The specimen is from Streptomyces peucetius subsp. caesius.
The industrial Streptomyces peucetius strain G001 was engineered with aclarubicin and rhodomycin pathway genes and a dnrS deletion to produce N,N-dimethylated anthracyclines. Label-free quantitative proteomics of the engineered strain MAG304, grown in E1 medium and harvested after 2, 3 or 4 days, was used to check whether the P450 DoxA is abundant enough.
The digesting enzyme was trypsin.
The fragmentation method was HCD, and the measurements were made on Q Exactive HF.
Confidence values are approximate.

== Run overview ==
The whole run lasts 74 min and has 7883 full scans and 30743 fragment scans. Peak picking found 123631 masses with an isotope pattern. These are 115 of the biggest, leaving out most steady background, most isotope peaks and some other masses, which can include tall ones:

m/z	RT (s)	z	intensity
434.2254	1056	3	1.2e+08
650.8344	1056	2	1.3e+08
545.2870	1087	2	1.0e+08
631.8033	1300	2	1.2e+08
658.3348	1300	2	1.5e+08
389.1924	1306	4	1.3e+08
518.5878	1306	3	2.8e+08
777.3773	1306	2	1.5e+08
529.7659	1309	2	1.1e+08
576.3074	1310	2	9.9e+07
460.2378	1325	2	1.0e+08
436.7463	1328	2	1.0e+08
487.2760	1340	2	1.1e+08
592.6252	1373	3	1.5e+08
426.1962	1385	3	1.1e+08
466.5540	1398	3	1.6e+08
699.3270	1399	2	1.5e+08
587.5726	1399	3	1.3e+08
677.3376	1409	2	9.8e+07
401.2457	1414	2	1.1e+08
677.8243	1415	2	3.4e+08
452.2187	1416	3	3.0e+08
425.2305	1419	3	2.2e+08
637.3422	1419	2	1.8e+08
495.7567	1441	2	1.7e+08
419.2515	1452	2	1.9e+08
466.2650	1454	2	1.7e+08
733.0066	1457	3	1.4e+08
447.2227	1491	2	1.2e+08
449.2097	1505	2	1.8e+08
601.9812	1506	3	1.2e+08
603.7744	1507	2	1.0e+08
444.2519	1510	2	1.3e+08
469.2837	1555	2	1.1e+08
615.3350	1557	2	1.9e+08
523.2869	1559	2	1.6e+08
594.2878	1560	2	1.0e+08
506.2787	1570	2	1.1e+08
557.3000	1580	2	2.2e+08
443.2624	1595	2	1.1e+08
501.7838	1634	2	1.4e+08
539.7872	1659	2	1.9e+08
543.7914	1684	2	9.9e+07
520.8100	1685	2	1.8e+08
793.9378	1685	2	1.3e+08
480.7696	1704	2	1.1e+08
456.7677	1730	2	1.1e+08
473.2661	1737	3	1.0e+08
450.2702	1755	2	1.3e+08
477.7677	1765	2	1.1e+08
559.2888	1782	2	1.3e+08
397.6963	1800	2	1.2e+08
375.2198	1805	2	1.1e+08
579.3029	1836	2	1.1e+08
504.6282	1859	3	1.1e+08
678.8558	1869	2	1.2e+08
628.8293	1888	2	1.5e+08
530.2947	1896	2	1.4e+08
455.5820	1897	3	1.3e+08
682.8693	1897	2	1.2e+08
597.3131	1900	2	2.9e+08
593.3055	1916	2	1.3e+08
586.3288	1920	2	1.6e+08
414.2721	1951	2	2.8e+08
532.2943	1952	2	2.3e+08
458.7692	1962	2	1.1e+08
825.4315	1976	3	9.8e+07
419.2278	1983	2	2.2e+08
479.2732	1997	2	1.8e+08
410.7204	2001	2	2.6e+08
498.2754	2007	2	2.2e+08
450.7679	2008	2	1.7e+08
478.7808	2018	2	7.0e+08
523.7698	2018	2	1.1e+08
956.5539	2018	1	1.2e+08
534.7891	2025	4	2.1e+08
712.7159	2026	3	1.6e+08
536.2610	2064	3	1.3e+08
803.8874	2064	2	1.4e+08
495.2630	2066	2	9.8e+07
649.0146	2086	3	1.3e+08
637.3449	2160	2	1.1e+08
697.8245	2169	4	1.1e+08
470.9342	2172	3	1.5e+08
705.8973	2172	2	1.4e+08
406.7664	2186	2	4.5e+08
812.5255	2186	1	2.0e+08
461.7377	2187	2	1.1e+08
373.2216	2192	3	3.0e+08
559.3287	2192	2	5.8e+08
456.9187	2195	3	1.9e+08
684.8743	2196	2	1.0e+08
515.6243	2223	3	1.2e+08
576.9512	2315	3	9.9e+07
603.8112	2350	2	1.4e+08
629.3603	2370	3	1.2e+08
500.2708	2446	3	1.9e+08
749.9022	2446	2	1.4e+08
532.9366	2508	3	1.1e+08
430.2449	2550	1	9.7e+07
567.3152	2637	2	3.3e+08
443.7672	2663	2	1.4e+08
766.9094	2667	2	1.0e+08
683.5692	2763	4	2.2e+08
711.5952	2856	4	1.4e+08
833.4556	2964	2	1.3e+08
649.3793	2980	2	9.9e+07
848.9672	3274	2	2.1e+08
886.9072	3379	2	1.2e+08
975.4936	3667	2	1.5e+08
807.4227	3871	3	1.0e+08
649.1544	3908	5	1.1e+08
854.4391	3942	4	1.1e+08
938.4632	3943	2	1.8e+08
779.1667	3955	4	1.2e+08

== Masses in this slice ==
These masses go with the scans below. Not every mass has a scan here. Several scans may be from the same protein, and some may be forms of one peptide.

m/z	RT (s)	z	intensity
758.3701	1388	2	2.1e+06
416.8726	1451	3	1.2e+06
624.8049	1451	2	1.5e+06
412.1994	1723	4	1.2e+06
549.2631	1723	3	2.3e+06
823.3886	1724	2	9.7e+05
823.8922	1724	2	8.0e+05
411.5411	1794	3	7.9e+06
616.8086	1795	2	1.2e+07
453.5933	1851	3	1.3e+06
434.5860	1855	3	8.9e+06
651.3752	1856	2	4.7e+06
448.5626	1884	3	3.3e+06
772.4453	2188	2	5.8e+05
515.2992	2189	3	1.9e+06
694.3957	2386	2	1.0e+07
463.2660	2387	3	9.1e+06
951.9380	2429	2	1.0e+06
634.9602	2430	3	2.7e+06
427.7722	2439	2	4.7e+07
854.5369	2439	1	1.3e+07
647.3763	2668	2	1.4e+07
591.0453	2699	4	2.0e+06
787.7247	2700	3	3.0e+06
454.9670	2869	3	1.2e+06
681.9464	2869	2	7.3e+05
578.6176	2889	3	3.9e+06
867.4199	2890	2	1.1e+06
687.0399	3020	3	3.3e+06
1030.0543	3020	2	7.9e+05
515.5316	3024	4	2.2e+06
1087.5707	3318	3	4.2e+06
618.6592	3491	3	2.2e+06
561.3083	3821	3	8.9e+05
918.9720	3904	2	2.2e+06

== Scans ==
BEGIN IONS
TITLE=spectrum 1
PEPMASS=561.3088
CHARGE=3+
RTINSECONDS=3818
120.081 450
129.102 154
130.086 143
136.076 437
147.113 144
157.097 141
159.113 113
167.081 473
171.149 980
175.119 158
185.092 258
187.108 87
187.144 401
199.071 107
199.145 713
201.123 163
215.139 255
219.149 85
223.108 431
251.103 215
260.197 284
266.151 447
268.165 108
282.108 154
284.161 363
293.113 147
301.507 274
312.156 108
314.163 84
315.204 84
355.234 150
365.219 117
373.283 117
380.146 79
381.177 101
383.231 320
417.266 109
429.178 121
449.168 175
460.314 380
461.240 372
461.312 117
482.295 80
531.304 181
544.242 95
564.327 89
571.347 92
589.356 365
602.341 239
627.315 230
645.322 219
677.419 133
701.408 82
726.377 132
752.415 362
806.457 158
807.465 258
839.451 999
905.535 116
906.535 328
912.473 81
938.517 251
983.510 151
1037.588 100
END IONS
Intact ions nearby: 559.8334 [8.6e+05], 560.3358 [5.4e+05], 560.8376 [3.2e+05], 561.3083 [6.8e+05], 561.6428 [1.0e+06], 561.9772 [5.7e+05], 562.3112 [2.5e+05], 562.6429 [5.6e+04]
Suggested sequence: VVFDPSVVSYESLLK
Certainty: very high
Peak labels:
120.08	imm. F
129.10	y1-H2O
130.09	y1-NH3
136.08	imm. Y
147.11	y1
157.10	internal PS-CO
159.11	internal SV-CO
167.08	internal PS-H2O
171.15	a2
185.09	internal PS
187.11	internal SV
187.14	y3++
199.15	b2
201.12	internal SL
223.11	internal SY-CO
251.10	internal SY
260.20	y2
266.15	internal PSV-H2O
284.16	internal PSV
293.11	internal YE
373.28	y3
380.15	internal SYE
383.23	internal PSVV
460.31	y4
461.24	b4
571.35	y5-H2O
589.36	y5
602.34	y11-H2O++
627.32	b6-H2O
645.32	b6
726.38	b7-H2O
752.42	y6
839.45	y7
912.47	b9-H2O
938.52	y8
1037.59	y9

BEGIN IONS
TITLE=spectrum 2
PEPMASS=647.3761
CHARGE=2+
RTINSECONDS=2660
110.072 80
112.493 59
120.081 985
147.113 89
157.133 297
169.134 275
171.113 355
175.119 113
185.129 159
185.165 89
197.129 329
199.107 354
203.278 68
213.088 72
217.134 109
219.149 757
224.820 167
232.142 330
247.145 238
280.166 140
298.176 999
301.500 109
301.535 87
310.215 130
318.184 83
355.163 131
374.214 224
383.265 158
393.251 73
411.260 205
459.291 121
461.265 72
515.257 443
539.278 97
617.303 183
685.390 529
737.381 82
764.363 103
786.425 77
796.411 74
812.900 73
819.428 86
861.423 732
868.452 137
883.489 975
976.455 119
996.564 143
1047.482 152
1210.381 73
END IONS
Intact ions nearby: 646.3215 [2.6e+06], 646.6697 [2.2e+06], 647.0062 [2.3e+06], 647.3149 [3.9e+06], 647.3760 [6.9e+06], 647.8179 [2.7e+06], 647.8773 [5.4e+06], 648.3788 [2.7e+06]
Suggested sequence: TPVLPTPEQALK
Certainty: very high
Peak labels:
147.11	y1
171.11	a2
199.11	b2
280.17	b3-H2O
298.18	b3
310.22	internal PVL
355.16	internal PEQ
383.27	a4
393.25	b4-H2O
411.26	b4
459.29	y4
685.39	y6
786.43	y7
883.49	y8
996.56	y9
Likely interfering peptide: FVADPFAGDAGAR, charge 2, m/z 647.32; its peaks: y1 175.12, b2 247.15, b3 318.18, y4 374.21, y7 617.30, y8 764.36, y9 861.42, y11 1047.48

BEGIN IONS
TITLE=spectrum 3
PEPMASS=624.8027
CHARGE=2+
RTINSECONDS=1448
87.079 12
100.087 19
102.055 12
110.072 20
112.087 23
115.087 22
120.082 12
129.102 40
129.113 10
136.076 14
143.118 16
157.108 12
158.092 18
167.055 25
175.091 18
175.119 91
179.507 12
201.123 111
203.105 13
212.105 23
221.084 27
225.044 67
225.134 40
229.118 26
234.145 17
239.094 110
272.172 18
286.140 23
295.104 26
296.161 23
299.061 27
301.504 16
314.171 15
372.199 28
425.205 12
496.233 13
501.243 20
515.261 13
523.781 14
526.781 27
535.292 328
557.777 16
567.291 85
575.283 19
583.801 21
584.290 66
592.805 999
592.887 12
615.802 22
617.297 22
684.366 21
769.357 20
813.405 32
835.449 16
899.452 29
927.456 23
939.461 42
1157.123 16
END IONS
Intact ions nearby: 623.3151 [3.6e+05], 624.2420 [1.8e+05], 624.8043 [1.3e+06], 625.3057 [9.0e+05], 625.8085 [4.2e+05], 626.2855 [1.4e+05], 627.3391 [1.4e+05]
Suggested sequence: DLGLREENM[Oxidation]R
Certainty: very high
Peak labels:
102.06	imm. E
112.09	imm. R-NH3
129.11	imm. R
157.11	y1-H2O
158.09	y1-NH3
175.12	y1
201.12	a2
229.12	b2
286.14	b3
372.20	y3-CH4SO
501.24	y4-CH4SO
535.29	y9-CH4SO++
567.29	y9++
592.81	precursor-CH4SO++
615.80	precursor-H2O++
684.37	b6
813.41	b7
927.46	b8

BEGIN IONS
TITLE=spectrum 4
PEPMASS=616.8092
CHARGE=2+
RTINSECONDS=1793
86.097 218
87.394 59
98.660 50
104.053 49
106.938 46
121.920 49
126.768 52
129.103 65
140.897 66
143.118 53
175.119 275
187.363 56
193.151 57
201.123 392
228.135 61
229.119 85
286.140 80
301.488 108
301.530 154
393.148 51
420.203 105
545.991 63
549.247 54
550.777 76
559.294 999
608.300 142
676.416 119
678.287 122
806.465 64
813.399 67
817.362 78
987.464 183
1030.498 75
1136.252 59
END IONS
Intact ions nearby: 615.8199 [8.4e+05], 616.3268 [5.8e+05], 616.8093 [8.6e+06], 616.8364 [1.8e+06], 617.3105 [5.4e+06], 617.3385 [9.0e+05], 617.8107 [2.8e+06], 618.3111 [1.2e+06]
Compared with scan 3, the neutral mass is about 15.99 Da lighter. Recurring here: that scan's b2, b3 and y1. Shifted by that mass, divided by the ion's charge: scan 3's y9++ to 559.29.
Suggested sequence: DLGLREENMR
Certainty: very high
Peak labels:
86.10	imm. L/I
104.05	imm. M
175.12	y1
201.12	a2
229.12	b2
286.14	b3
420.20	y3
549.25	y4
550.78	y9-NH3++
559.29	y9++
608.30	precursor-NH3++
678.29	y5
817.36	y6-NH3
987.46	y8-NH3

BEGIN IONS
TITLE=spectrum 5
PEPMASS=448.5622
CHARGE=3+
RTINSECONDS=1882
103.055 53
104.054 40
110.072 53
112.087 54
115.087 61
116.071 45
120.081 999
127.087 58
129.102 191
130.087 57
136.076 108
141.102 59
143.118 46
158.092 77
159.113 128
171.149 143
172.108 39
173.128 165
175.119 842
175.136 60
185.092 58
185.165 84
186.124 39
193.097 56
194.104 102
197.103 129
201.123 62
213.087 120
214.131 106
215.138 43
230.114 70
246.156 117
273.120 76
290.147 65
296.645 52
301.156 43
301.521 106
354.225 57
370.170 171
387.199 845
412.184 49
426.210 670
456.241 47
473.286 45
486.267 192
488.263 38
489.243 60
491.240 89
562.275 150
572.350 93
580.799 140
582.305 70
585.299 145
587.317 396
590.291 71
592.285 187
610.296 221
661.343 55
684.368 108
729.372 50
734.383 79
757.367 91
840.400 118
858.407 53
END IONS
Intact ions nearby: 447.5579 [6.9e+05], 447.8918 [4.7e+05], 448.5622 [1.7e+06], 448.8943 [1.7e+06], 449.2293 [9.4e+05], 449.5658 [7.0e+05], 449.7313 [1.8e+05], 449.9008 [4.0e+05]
Suggested sequence: GRPDPSFTVPDR
Certainty: very high
Peak labels:
112.09	imm. R-NH3
120.08	imm. F
158.09	y1-NH3
173.13	internal TV-CO
175.12	y1
185.09	internal PS
194.10	y3++
197.10	b2-NH3
201.12	internal TV
213.09	internal PD
214.13	b2
273.12	y2-NH3
290.15	y2
296.65	b6-H2O++
370.17	y3-NH3
387.20	y3
426.21	b4
486.27	y4
587.32	y5
592.29	b6-H2O
610.30	b6
729.37	a7
734.38	y6
757.37	b7
840.40	b8-H2O
858.41	b8

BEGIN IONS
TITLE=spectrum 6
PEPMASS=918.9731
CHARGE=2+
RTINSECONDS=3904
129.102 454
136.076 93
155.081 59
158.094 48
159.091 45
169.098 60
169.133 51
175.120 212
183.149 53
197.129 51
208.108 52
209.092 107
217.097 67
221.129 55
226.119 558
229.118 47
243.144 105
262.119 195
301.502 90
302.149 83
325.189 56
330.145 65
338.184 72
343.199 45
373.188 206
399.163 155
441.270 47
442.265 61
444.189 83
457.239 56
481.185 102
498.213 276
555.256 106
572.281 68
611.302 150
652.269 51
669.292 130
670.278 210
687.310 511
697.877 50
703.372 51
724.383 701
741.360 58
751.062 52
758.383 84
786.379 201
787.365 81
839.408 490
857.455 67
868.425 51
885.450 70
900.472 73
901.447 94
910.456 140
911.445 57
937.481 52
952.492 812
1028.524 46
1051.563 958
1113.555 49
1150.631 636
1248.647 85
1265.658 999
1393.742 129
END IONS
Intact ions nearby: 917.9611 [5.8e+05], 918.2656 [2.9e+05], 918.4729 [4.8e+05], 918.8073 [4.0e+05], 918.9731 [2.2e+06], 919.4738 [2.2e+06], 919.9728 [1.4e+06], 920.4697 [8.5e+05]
Suggested sequence: [Gln->pyro-Glu]-QAFNKDVVIDLIC[Carbamidomethyl]YR
Certainty: very high
Peak labels:
136.08	imm. Y
155.08	a2
158.09	y1-NH3
175.12	y1
229.12	internal ID
243.14	internal NK
262.12	internal FN
302.15	a3
330.15	b3
338.18	y2
343.20	internal KDV
441.27	internal VIDL
442.27	internal KDVV
444.19	b4
457.24	internal NKDV
481.19	y3-NH3
498.21	y3
555.26	b5-NH3
572.28	b5
611.30	y4
669.29	b6-H2O
670.28	b6-NH3
687.31	b6
724.38	y5
758.38	a7
786.38	b7
839.41	y6
857.46	a8
868.43	b8-NH3
885.45	b8
910.46	precursor-NH3++
952.49	y7
1051.56	y8
1113.56	b10
1150.63	y9
1265.66	y10
1393.74	y11

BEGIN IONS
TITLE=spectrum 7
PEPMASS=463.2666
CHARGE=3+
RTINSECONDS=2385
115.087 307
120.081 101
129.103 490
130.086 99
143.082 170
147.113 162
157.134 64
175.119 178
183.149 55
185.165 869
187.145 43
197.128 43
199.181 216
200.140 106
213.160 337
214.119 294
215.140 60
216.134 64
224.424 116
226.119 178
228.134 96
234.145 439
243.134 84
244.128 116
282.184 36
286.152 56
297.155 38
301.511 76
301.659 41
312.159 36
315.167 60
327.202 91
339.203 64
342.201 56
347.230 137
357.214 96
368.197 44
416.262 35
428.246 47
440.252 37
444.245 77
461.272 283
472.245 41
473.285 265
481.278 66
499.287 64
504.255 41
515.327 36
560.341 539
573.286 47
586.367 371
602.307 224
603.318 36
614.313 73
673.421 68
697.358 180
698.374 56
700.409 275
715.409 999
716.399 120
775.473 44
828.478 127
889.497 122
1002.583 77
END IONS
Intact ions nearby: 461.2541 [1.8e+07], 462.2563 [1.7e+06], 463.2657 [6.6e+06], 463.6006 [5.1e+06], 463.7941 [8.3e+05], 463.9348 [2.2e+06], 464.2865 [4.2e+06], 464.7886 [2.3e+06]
Suggested sequence: AADKIDTIVNLSK
Certainty: very high
Peak labels:
115.09	a2
129.10	y1-H2O
130.09	y1-NH3
143.08	b2
147.11	y1
216.13	y2-H2O
234.15	y2
315.17	internal ADK
327.20	internal IVN
347.23	y3
357.21	internal DKI
368.20	b4-H2O
444.25	y4-NH3
461.27	y4
481.28	b5-H2O
499.29	b5
560.34	y5
614.31	b6
673.42	y6
697.36	b7-H2O
889.50	y8
1002.58	y9

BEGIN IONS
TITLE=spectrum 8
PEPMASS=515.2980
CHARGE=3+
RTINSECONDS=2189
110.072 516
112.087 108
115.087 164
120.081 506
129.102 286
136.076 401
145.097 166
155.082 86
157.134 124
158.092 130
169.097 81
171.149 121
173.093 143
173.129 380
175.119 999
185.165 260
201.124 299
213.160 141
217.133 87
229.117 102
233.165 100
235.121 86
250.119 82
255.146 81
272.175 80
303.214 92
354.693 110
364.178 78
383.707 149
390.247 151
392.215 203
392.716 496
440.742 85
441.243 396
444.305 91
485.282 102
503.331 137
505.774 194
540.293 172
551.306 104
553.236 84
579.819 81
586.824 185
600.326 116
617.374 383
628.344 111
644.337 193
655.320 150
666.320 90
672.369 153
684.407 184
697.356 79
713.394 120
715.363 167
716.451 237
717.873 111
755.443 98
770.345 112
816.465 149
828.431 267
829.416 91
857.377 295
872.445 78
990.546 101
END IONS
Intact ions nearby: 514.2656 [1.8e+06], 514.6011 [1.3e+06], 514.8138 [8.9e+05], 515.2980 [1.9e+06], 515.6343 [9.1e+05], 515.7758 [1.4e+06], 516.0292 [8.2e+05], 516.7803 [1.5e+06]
Relative to scan 7, the neutral mass is about 156.09 Da heavier. Shifted by that mass: scan 7's y1 to 303.21 (y2 here), y2 to 390.25 (y3 here), y3 to 503.33 (y4 here), y4 to 617.37 (y5 here).
Suggested sequence: AADKIDTIVNLSKR
Certainty: very high
Peak labels:
112.09	imm. R-NH3
115.09	a2
158.09	y1-NH3
175.12	y1
303.21	y2
390.25	y3
503.33	y4
617.37	y5
697.36	b7-H2O
715.36	b7
Likely interfering peptide: ATSDDFFAR, charge 2, m/z 515.24; its peaks: b2 173.09, y4 540.29, y5 655.32, y6 770.35, y7 857.38

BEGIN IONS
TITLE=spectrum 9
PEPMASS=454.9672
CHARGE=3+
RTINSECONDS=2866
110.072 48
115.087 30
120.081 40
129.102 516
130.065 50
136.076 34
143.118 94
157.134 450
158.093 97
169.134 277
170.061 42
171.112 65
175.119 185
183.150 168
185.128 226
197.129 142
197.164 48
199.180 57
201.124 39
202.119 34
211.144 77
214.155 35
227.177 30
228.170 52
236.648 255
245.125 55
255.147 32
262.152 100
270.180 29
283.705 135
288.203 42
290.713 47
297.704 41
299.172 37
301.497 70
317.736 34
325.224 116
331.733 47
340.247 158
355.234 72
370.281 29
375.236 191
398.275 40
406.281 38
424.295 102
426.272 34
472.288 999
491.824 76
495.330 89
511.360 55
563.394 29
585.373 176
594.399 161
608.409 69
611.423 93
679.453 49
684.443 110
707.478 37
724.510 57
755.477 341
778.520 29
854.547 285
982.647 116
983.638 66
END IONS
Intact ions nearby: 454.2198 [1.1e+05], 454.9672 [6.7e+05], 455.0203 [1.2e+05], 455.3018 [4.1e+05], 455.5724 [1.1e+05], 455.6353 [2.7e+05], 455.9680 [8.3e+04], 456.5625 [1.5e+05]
Suggested sequence: LAPVKVAVLPLSR
Certainty: very high
Peak labels:
143.12	internal VA-CO
157.13	a2
158.09	y1-NH3
169.13	internal PV-CO
171.11	internal VA
175.12	y1
183.15	internal LP-CO
185.13	b2
197.13	internal PV
201.12	internal LS
211.14	internal LP
228.17	internal VK
236.65	y4++
245.13	y2-NH3
262.15	y2
270.18	internal VAV
325.22	internal PVK
375.24	y3
398.28	internal VKVA
424.30	internal PVKV
472.29	y4
491.82	y9++
495.33	internal PVKVA
585.37	y5
594.40	internal PVKVAV
608.41	b6
679.45	b7
684.44	y6
755.48	y7
778.52	b8
854.55	y8
982.65	y9

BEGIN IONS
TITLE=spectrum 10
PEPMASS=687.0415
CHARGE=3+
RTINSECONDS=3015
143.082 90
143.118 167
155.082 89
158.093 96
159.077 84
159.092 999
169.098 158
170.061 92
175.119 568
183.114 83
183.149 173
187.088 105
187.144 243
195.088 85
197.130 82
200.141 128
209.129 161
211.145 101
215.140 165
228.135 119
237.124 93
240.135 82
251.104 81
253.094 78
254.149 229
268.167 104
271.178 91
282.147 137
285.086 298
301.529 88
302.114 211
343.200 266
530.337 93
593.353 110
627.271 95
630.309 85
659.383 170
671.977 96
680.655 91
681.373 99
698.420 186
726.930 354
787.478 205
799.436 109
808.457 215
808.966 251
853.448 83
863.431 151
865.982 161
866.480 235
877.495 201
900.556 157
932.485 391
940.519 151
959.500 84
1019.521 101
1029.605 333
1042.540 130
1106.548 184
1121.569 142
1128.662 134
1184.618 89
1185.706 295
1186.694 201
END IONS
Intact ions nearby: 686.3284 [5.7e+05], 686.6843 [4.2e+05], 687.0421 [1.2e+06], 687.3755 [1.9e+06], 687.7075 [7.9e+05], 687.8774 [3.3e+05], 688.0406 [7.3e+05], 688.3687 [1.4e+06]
Suggested sequence: AAWDYGPLGVELKENIKR
Certainty: very high
Peak labels:
143.08	b2
155.08	internal GP
158.09	y1-NH3
159.09	imm. W
175.12	y1
183.15	internal PL-CO
200.14	y3-NH3++
211.15	internal PL
228.14	internal NI
268.17	internal GPL
302.11	internal WD
530.34	y4
593.35	y10++
659.38	y5
681.37	precursor-NH3+++
698.42	y12++
726.93	y13++
787.48	y6
808.46	y14++
808.97	y14++ isotope
865.98	y15++
866.48	y15++ isotope
900.56	y7
1029.61	y8
1128.66	y9
1185.71	y10

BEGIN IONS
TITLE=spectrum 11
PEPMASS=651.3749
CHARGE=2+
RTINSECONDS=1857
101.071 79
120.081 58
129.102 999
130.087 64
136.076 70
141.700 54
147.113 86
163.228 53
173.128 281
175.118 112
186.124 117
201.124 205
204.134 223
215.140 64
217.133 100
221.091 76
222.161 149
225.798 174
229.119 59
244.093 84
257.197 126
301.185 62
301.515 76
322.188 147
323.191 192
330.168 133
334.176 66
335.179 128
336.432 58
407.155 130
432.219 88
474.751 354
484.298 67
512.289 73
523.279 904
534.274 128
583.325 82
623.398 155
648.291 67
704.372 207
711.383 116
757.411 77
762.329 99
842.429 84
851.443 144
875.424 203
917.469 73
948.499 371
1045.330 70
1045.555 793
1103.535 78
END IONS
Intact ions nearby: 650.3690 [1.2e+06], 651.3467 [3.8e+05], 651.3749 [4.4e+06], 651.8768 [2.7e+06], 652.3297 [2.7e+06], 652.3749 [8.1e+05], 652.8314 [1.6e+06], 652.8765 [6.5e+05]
Suggested sequence: KKPPFGIAQMGK
Certainty: very high
Peak labels:
101.07	imm. Q
120.08	imm. F
129.10	y1-H2O
130.09	y1-NH3
147.11	y1
186.12	y2-H2O
204.13	y2
257.20	b2
335.18	y3
474.75	y9++
484.30	b9++
512.29	internal PPFGI
523.28	y10++
534.27	y5
583.33	internal PPFGIA
704.37	y7
851.44	y8
948.50	y9
1045.56	y10
Likely interfering peptide: TVEVLNTDAEGR, charge 2, m/z 652.33; its peaks: y1 175.12, b2 201.12, b3 330.17, y4 432.22, y6 648.29, b7 757.41, y8 875.42, y10 1103.54

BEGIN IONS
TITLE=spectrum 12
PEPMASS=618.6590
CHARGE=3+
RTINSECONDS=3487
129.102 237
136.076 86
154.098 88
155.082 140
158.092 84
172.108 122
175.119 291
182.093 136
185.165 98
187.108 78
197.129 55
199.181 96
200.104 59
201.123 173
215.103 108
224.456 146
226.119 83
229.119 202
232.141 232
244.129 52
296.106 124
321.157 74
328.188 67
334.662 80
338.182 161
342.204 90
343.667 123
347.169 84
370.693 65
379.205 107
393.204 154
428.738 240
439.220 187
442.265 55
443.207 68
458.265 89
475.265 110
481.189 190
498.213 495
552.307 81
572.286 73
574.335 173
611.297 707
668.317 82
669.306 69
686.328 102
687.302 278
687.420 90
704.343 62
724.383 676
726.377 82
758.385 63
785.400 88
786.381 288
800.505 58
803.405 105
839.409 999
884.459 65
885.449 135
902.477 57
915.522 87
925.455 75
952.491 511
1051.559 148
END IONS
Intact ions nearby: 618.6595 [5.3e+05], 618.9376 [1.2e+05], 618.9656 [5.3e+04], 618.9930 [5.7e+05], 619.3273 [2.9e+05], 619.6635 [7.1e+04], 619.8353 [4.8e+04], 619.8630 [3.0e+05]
Relative to scan 6, the neutral mass is about 17.02 Da heavier. Shared peaks include that scan's y1, y2, y3, y4, y5, y6, y7 and y8. Shifted by that mass: that scan's b3 to 347.17, b6 to 704.34, b7 to 803.41, b8 to 902.48.
Suggested sequence: QAFNKDVVIDLIC[Carbamidomethyl]YR
Certainty: very high
Peak labels:
136.08	imm. Y
158.09	y1-NH3
172.11	a2
175.12	y1
182.09	b2-H2O
187.11	internal DV-CO
200.10	b2
201.12	internal ID-CO
215.10	internal DV
229.12	internal ID
244.13	internal KD
321.16	y2-NH3
328.19	internal VID
338.18	y2
342.20	internal IDL
343.67	b6-H2O++
347.17	b3
393.20	b7-H2O++
442.27	internal KDVV
443.21	b4-H2O
481.19	y3-NH3
498.21	y3
572.29	b5-NH3
611.30	y4
686.33	b6-H2O
704.34	b6
724.38	y5
785.40	b7-H2O
786.38	b7-NH3
803.41	b7
839.41	y6
884.46	b8-H2O
885.45	b8-NH3
902.48	b8
952.49	y7
1051.56	y8

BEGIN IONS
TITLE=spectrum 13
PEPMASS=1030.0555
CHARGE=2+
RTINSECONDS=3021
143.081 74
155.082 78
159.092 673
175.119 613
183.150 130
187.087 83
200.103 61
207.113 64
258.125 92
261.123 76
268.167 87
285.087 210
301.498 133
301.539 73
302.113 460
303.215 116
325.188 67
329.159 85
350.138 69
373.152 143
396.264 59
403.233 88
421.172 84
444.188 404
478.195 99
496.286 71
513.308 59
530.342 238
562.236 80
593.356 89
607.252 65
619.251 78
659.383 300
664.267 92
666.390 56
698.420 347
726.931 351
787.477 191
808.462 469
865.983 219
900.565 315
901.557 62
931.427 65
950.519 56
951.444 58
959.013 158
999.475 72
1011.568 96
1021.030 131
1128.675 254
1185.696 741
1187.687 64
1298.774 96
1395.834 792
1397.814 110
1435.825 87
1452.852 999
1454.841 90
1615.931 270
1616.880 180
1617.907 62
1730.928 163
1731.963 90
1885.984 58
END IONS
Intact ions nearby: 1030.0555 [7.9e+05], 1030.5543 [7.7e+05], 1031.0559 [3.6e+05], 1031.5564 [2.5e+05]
The same neutral mass as scan 10, at another charge and at about the same time. Shared peaks include that scan's y7, y9, y10, y10++, y12++, y13++, y14++ and y15++.
Suggested sequence: AAWDYGPLGVELKENIKR
Certainty: very high
Peak labels:
143.08	b2
155.08	internal GP
159.09	imm. W
175.12	y1
258.13	internal AW
268.17	internal GPL
302.11	internal WD
303.22	y2
325.19	internal GPLG
329.16	b3
373.15	internal AWD
444.19	b4
513.31	y4-NH3
530.34	y4
593.36	y10++
607.25	b5
659.38	y5
664.27	b6
698.42	y12++
726.93	y13++
787.48	y6
808.46	y14++
865.98	y15++
900.57	y7
931.43	b9
959.01	y16++
1128.68	y9
1185.70	y10
1298.77	y11
1395.83	y12
1435.83	y13-NH3
1452.85	y13
1615.93	y14
1730.93	y15

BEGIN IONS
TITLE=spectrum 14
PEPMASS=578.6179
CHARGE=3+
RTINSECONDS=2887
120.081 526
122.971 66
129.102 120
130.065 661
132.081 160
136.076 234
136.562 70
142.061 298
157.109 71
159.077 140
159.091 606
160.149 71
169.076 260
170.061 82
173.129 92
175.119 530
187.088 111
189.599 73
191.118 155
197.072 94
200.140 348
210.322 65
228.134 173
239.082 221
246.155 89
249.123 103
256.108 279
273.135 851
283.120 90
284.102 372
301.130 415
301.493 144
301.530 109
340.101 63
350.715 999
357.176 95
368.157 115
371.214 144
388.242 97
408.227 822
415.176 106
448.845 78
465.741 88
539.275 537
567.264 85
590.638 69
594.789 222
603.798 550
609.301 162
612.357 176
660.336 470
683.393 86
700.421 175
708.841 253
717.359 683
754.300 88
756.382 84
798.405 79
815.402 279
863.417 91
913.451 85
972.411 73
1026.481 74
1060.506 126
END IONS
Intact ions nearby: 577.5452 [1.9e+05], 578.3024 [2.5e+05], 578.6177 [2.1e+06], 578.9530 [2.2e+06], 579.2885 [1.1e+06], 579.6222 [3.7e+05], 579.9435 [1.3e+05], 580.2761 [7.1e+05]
Suggested sequence: NWNIEFDDAGAIGRR
Certainty: very high
Peak labels:
120.08	imm. F
157.11	y1-H2O
159.09	imm. W
175.12	y1
200.14	internal NI-CO
228.13	internal NI
273.14	a2
283.12	b2-H2O
284.10	b2-NH3
301.13	b2
350.72	y7++
357.18	internal NIE
371.21	y3-NH3
388.24	y3
408.23	y8++
415.18	b3
465.74	y9++
539.28	y10++
594.79	y11-H2O++
603.80	y11++
612.36	y6-NH3
660.34	y12++
683.39	y7-NH3
700.42	y7
708.84	y13-NH3++
717.36	y13++
913.45	y9-NH3
1060.51	y10-NH3

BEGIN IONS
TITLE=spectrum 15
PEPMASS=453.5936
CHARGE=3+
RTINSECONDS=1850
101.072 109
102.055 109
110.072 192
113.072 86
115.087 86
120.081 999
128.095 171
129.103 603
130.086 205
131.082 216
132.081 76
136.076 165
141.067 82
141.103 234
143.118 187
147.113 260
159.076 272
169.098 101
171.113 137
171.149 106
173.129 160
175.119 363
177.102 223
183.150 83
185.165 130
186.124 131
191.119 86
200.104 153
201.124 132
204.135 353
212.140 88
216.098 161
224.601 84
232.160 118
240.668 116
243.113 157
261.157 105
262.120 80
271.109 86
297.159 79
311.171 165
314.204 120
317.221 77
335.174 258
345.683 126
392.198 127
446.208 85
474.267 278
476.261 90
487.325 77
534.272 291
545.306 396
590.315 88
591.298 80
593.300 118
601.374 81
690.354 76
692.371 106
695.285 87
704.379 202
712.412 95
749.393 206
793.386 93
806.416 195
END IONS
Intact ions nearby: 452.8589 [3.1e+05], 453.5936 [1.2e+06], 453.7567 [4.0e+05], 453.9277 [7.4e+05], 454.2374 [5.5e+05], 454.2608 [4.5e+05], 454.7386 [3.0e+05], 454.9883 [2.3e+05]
Suggested sequence: K[Carbamidomethyl]KPPFGIAQMGK
Certainty: very low
Not ruled out: [Carbamidomethyl]-KKPPFGIAQMGK (very low); KK[Carbamidomethyl]PPFGIAQMGK (very low)
Positional isomers that this scan does not fully resolve.
Peak labels (top candidate):
101.07	imm. Q
120.08	imm. F
129.10	y1-H2O
130.09	y1-NH3
147.11	y1
186.12	y2-H2O
204.14	y2
335.17	y3
446.21	y4-NH3
534.27	y5
704.38	y7
712.41	b6

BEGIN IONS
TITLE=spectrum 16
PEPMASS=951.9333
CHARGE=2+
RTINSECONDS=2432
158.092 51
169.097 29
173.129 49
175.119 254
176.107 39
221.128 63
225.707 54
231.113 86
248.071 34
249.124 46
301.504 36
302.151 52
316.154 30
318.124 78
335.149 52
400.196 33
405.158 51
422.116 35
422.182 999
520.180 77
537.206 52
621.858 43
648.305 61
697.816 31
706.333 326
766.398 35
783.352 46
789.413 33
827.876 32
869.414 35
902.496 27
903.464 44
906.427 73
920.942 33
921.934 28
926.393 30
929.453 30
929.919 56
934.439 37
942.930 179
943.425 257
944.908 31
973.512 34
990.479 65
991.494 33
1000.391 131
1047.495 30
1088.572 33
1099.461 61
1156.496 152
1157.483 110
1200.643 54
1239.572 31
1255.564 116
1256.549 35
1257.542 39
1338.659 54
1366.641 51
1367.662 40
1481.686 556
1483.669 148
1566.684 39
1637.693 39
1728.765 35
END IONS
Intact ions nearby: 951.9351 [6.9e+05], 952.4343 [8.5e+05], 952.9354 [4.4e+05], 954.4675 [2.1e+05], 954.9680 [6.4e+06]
Suggested sequence: FTAGDRVGVGC[Carbamidomethyl]FVDSC[Carbamidomethyl]R
Certainty: very high
Peak labels:
158.09	y1-NH3
175.12	y1
221.13	a2
231.11	b2-H2O
248.07	internal SC[Carbamidomethyl]
249.12	b2
302.15	b3-H2O
318.12	y2-NH3
335.15	y2
400.20	internal AGDR
405.16	y3-NH3
422.18	y3
520.18	y4-NH3
537.21	y4
648.31	b6
697.82	y12-NH3++
706.33	y12++
783.35	y6
827.88	y15++
903.46	b9
942.93	precursor-H2O++
943.43	precursor-NH3++
1000.39	y8
1099.46	y9
1156.50	y10
1255.56	y11
1338.66	a13
1366.64	b13
1481.69	b14
1566.68	y14-NH3
1637.69	y15-NH3
1728.77	b16

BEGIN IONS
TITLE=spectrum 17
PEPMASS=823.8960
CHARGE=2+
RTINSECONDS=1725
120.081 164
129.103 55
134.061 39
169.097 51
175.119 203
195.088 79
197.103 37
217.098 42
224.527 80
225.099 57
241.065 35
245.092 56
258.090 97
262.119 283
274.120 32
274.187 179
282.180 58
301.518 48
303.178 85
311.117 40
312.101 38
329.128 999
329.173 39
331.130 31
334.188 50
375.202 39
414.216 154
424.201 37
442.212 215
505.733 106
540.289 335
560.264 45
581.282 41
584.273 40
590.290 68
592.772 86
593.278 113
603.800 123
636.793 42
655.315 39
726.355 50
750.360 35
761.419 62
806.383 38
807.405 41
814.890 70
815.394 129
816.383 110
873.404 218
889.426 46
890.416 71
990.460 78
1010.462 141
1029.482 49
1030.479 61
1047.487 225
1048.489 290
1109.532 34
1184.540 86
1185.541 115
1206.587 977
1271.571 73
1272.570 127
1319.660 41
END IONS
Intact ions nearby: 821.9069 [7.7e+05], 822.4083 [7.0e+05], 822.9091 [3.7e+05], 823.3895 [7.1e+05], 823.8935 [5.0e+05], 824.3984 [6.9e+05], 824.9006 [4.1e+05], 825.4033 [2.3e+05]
Suggested sequence: FNLSHGTYADHEVR as its M+1 isotope
Certainty: very high
Peak labels:
120.08	imm. F
175.12	y1
245.09	b2-NH3
262.12	b2
274.19	y2
375.20	b3
540.29	y4
581.28	b5-H2O
592.77	y10++
593.28	y10++ isotope
655.32	y5
726.36	y6
889.43	y7
990.46	y8
1029.48	y9-H2O
1030.48	y9-H2O isotope
1047.49	y9
1048.49	y9 isotope
1184.54	y10
1185.54	y10 isotope
1271.57	y11
1272.57	y11 isotope

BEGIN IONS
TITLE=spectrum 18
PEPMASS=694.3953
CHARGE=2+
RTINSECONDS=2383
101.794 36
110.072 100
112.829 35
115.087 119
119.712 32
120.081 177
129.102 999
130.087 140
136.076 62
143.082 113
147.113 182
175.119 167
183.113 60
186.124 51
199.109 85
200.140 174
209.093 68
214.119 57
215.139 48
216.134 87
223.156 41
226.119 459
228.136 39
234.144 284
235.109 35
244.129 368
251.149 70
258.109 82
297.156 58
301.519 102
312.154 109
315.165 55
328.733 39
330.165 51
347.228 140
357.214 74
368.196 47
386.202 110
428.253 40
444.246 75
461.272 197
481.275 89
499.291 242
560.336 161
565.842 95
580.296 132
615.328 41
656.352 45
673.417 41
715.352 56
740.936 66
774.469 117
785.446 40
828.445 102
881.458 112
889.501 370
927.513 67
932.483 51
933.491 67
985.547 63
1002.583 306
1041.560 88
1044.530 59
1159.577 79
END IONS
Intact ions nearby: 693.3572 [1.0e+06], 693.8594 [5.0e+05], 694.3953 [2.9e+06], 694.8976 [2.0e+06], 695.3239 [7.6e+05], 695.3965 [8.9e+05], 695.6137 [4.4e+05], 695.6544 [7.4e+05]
The same neutral mass as scan 7, in a different charge state and at about the same time. Recurring here: that scan's y1, y2, y3, y4, y5, y6, y8 and y9.
Suggested sequence: AADKIDTIVNLSK
Certainty: very high
Peak labels:
115.09	a2
129.10	y1-H2O
130.09	y1-NH3
143.08	b2
147.11	y1
186.12	internal VN-CO
200.14	internal NL-CO
214.12	internal VN
215.14	internal TI
216.13	y2-H2O
228.14	internal NL
234.14	y2
244.13	internal DK
258.11	b3
312.15	internal IDT-H2O
315.17	internal ADK
330.17	internal IDT
347.23	y3
357.21	internal DKI
368.20	b4-H2O
386.20	b4
428.25	internal ADKI
444.25	y4-NH3
461.27	y4
481.28	b5-H2O
499.29	b5
560.34	y5
565.84	y10++
673.42	y6
715.35	b7
774.47	y7
828.45	b8
889.50	y8
927.51	b9
985.55	y9-NH3
1002.58	y9
1041.56	b10

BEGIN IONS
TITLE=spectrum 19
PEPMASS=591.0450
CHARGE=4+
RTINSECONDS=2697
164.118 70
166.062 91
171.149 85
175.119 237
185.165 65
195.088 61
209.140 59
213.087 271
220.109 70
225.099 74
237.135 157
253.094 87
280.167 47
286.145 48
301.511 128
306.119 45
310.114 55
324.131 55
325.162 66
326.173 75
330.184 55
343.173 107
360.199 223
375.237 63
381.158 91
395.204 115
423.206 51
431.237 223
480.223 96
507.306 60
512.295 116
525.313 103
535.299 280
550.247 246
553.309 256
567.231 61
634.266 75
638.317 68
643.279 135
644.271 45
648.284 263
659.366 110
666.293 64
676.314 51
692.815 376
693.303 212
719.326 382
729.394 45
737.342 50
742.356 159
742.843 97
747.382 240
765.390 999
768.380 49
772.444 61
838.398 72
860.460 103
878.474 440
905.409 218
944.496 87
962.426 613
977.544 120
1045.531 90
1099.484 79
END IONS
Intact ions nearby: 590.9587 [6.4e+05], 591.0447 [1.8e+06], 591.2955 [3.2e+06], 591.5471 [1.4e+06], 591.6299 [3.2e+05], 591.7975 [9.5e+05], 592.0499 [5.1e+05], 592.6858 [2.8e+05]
Suggested sequence: EGRPLPDLVVADHGWAGC[Carbamidomethyl]AGQR
Certainty: very high
Peak labels:
175.12	y1
195.09	internal HG
213.09	internal PD
225.10	internal DH-CO
253.09	internal DH
310.11	internal DHG
324.13	internal ADH
325.16	b3-H2O
326.17	internal LPD
343.17	b3
360.20	y3
431.24	y4
525.31	a5
535.30	b5-H2O
550.25	y10++
553.31	b5
643.28	y12++
648.28	y6
692.82	y13++
719.33	y7
747.38	b7-H2O
765.39	b7
860.46	b8-H2O
878.47	b8
905.41	y8
962.43	y9
977.54	b9
1099.48	y10

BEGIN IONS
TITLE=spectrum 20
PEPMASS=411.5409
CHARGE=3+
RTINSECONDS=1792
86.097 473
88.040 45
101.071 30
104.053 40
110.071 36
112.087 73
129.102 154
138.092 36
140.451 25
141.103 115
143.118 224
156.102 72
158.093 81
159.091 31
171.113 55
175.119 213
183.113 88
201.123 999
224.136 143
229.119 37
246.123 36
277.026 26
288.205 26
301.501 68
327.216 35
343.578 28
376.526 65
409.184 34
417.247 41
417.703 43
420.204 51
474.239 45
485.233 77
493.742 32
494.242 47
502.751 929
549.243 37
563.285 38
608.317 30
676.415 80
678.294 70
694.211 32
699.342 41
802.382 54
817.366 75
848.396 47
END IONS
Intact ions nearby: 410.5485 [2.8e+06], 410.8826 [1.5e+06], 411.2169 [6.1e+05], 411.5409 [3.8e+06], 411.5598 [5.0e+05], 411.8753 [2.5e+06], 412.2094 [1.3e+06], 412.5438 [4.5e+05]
Same neutral mass as scan 4, in a different charge state and at about the same time. Shared peaks include scan 4's b2, y1, y3, y4 and y5.
Suggested sequence: DLGLREENMR
Certainty: very high
Peak labels:
86.10	imm. L/I
88.04	a1
104.05	imm. M
112.09	imm. R-NH3
143.12	internal LG-CO
158.09	y1-NH3
171.11	internal LG
175.12	y1
201.12	a2
229.12	b2
327.22	internal GLR
409.18	y6-NH3++
417.70	y6++
420.20	y3
474.24	y7++
493.74	y8-H2O++
494.24	y8-NH3++
502.75	y8++
549.24	y4
678.29	y5
817.37	y6-NH3

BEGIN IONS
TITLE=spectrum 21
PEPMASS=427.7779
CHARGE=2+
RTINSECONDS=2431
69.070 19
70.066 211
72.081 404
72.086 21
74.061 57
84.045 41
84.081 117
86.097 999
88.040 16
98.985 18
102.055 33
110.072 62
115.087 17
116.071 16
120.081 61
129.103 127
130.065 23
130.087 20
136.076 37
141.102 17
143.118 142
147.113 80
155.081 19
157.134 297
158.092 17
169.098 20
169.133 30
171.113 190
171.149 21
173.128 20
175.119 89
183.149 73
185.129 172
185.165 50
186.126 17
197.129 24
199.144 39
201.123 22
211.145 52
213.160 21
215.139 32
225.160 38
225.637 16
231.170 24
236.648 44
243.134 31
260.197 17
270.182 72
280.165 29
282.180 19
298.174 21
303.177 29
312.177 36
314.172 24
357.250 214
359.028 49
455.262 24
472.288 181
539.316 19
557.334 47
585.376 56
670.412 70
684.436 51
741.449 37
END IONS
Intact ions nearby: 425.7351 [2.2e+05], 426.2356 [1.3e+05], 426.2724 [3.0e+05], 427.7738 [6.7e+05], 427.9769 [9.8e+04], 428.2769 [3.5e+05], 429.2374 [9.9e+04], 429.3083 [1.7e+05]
Compared with scan 9, this peptide measures about 508.34 Da lighter. Shared peaks include scan 9's y1, y4, y4++, y5 and y6. Moved by the same mass: that scan's b7 to 171.11 (b2 here), b8 to 270.18 (b3 here).
Suggested sequence: VAVLPLSR
Certainty: high
Peak labels:
70.07	imm. P
72.08	imm. V
86.10	imm. L/I
143.12	a2
158.09	y1-NH3
171.11	b2
173.13	internal LS-CO
175.12	y1
183.15	internal LP-CO
185.17	internal VL-CO
201.12	internal LS
211.15	internal LP
213.16	internal VL
236.65	y4++
270.18	b3
280.17	internal PLS-H2O
298.17	internal PLS
455.26	y4-NH3
472.29	y4
585.38	y5
684.44	y6

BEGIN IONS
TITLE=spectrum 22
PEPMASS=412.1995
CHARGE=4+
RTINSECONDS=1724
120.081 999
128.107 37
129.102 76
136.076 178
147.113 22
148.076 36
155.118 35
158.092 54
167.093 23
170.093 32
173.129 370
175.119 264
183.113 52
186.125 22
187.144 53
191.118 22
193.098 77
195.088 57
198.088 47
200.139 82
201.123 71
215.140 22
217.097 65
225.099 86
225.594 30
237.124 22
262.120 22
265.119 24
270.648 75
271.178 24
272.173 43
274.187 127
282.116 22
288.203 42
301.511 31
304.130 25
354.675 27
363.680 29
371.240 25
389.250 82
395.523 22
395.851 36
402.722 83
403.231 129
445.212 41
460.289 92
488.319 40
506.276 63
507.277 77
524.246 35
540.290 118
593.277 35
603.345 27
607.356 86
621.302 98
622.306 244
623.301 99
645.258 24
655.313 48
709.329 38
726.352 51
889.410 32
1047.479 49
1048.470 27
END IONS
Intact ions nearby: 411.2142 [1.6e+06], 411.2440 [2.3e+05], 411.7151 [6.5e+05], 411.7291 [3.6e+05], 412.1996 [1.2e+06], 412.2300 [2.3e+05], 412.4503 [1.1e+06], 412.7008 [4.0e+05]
Suggested sequence: FNLSHGTYADHEVR
Certainty: very high
Peak labels:
120.08	imm. F
136.08	imm. Y
158.09	y1-NH3
167.09	internal HG-CO
173.13	internal LS-CO
175.12	y1
183.11	internal LS-H2O
195.09	internal HG
201.12	internal LS
225.10	internal SH
237.12	internal TY-CO
262.12	b2
265.12	internal TY
270.65	y4++
274.19	y2
354.68	y6-H2O++
363.68	y6++
395.52	y10+++
403.23	y3
445.21	y7++
524.25	y9++
540.29	y4
655.31	y5
709.33	y6-NH3
726.35	y6
889.41	y7
1047.48	y9

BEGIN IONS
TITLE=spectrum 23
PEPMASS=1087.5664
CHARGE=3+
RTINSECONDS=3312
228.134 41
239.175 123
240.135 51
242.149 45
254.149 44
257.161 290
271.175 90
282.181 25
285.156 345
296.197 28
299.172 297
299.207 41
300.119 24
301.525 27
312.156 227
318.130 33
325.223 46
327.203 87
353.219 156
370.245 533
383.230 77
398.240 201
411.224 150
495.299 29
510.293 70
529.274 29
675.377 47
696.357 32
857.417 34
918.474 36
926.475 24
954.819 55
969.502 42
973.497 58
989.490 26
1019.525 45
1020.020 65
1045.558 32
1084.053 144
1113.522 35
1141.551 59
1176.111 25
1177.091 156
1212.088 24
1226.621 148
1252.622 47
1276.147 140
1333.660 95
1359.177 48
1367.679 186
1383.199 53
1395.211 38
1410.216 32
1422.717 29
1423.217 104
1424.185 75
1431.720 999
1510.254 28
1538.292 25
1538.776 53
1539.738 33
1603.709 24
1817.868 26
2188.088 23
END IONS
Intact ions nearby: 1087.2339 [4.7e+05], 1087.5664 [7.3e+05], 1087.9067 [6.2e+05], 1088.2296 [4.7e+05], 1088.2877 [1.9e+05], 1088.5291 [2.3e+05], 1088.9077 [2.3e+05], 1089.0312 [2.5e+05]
Suggested sequence: LAGGVPVDVVADETTGYRVSVEQLEAARTEK as its M+1 isotope
Certainty: very high
Peak labels:
242.15	b3
254.15	internal GVP
271.18	a4
285.16	internal AGGV
296.20	internal VPV
299.17	b4
312.16	internal PVD
353.22	internal GVPV
370.25	a5
398.24	b5
411.22	internal VPVD
495.30	b6
510.29	internal PVDVV
675.38	y6
918.47	y16++
1019.53	y18++
1020.02	y18++ isotope
1045.56	y9
1084.05	y19++
1141.55	y20++
1177.09	y21++
1226.62	y22++
1276.15	y23++
1333.66	y24++
1383.20	y25++
1422.72	y26-H2O++
1423.22	y26-NH3++
1431.72	y26++
1538.29	y29++

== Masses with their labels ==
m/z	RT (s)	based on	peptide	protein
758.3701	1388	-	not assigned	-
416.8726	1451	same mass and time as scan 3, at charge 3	DLGLREENM[Oxidation]R	glyQS
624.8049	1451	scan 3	DLGLREENM[Oxidation]R	glyQS
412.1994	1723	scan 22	FNLSHGTYADHEVR	-
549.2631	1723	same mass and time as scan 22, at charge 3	FNLSHGTYADHEVR	-
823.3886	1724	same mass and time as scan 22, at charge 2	FNLSHGTYADHEVR	-
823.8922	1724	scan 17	FNLSHGTYADHEVR as its M+1 isotope	-
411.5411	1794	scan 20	DLGLREENMR	glyQS
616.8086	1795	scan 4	DLGLREENMR	glyQS
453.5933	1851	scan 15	K[Carbamidomethyl]KPPFGIAQMGK (only a guess)	glyQS, if the peptide is right
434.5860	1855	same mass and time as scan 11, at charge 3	KKPPFGIAQMGK	glyQS
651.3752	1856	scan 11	KKPPFGIAQMGK	glyQS
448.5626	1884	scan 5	GRPDPSFTVPDR	msrA
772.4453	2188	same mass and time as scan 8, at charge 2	AADKIDTIVNLSKR	glyQS
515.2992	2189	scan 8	AADKIDTIVNLSKR	glyQS
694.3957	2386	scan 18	AADKIDTIVNLSK	glyQS
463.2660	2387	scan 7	AADKIDTIVNLSK	glyQS
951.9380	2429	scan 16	FTAGDRVGVGC[Carbamidomethyl]FVDSC[Carbamidomethyl]R	-
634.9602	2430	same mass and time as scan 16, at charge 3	FTAGDRVGVGC[Carbamidomethyl]FVDSC[Carbamidomethyl]R	-
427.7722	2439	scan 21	VAVLPLSR	glyQS
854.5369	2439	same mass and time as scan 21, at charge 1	VAVLPLSR	glyQS
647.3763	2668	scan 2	TPVLPTPEQALK	msrA
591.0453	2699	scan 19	EGRPLPDLVVADHGWAGC[Carbamidomethyl]AGQR	-
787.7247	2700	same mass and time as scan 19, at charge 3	EGRPLPDLVVADHGWAGC[Carbamidomethyl]AGQR	-
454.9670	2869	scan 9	LAPVKVAVLPLSR	glyQS
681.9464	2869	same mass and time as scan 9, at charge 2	LAPVKVAVLPLSR	glyQS
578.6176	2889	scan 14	NWNIEFDDAGAIGRR	glyQS
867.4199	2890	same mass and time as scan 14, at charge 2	NWNIEFDDAGAIGRR	glyQS
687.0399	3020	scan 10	AAWDYGPLGVELKENIKR	glyQS
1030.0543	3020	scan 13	AAWDYGPLGVELKENIKR	glyQS
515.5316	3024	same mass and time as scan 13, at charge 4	AAWDYGPLGVELKENIKR	glyQS
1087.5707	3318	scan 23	LAGGVPVDVVADETTGYRVSVEQLEAARTEK as its M+1 isotope	-
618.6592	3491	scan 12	QAFNKDVVIDLIC[Carbamidomethyl]YR	-
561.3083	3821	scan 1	VVFDPSVVSYESLLK	msrA
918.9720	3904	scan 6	[Gln->pyro-Glu]-QAFNKDVVIDLIC[Carbamidomethyl]YR	-

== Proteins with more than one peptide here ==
- Scans 1, 2 and 5: 3 peptides of Peptide methionine sulfoxide reductase MsrA (msrA, A0ABY6IAP6). These scans cover residues 6-29 and 101-115 of its 220 residues.
- Scans 3, 4, 7, 8, 9, 10, 11, 13, 14, 18, 20 and 21: 8 peptides of Glycine--tRNA ligase (glyQS, A0ABY6I847). These scans cover residues 2-15, 31-48, 180-191, 240-249, 362-374 and 392-406 of its 460 residues. Scan 15 may belong here too.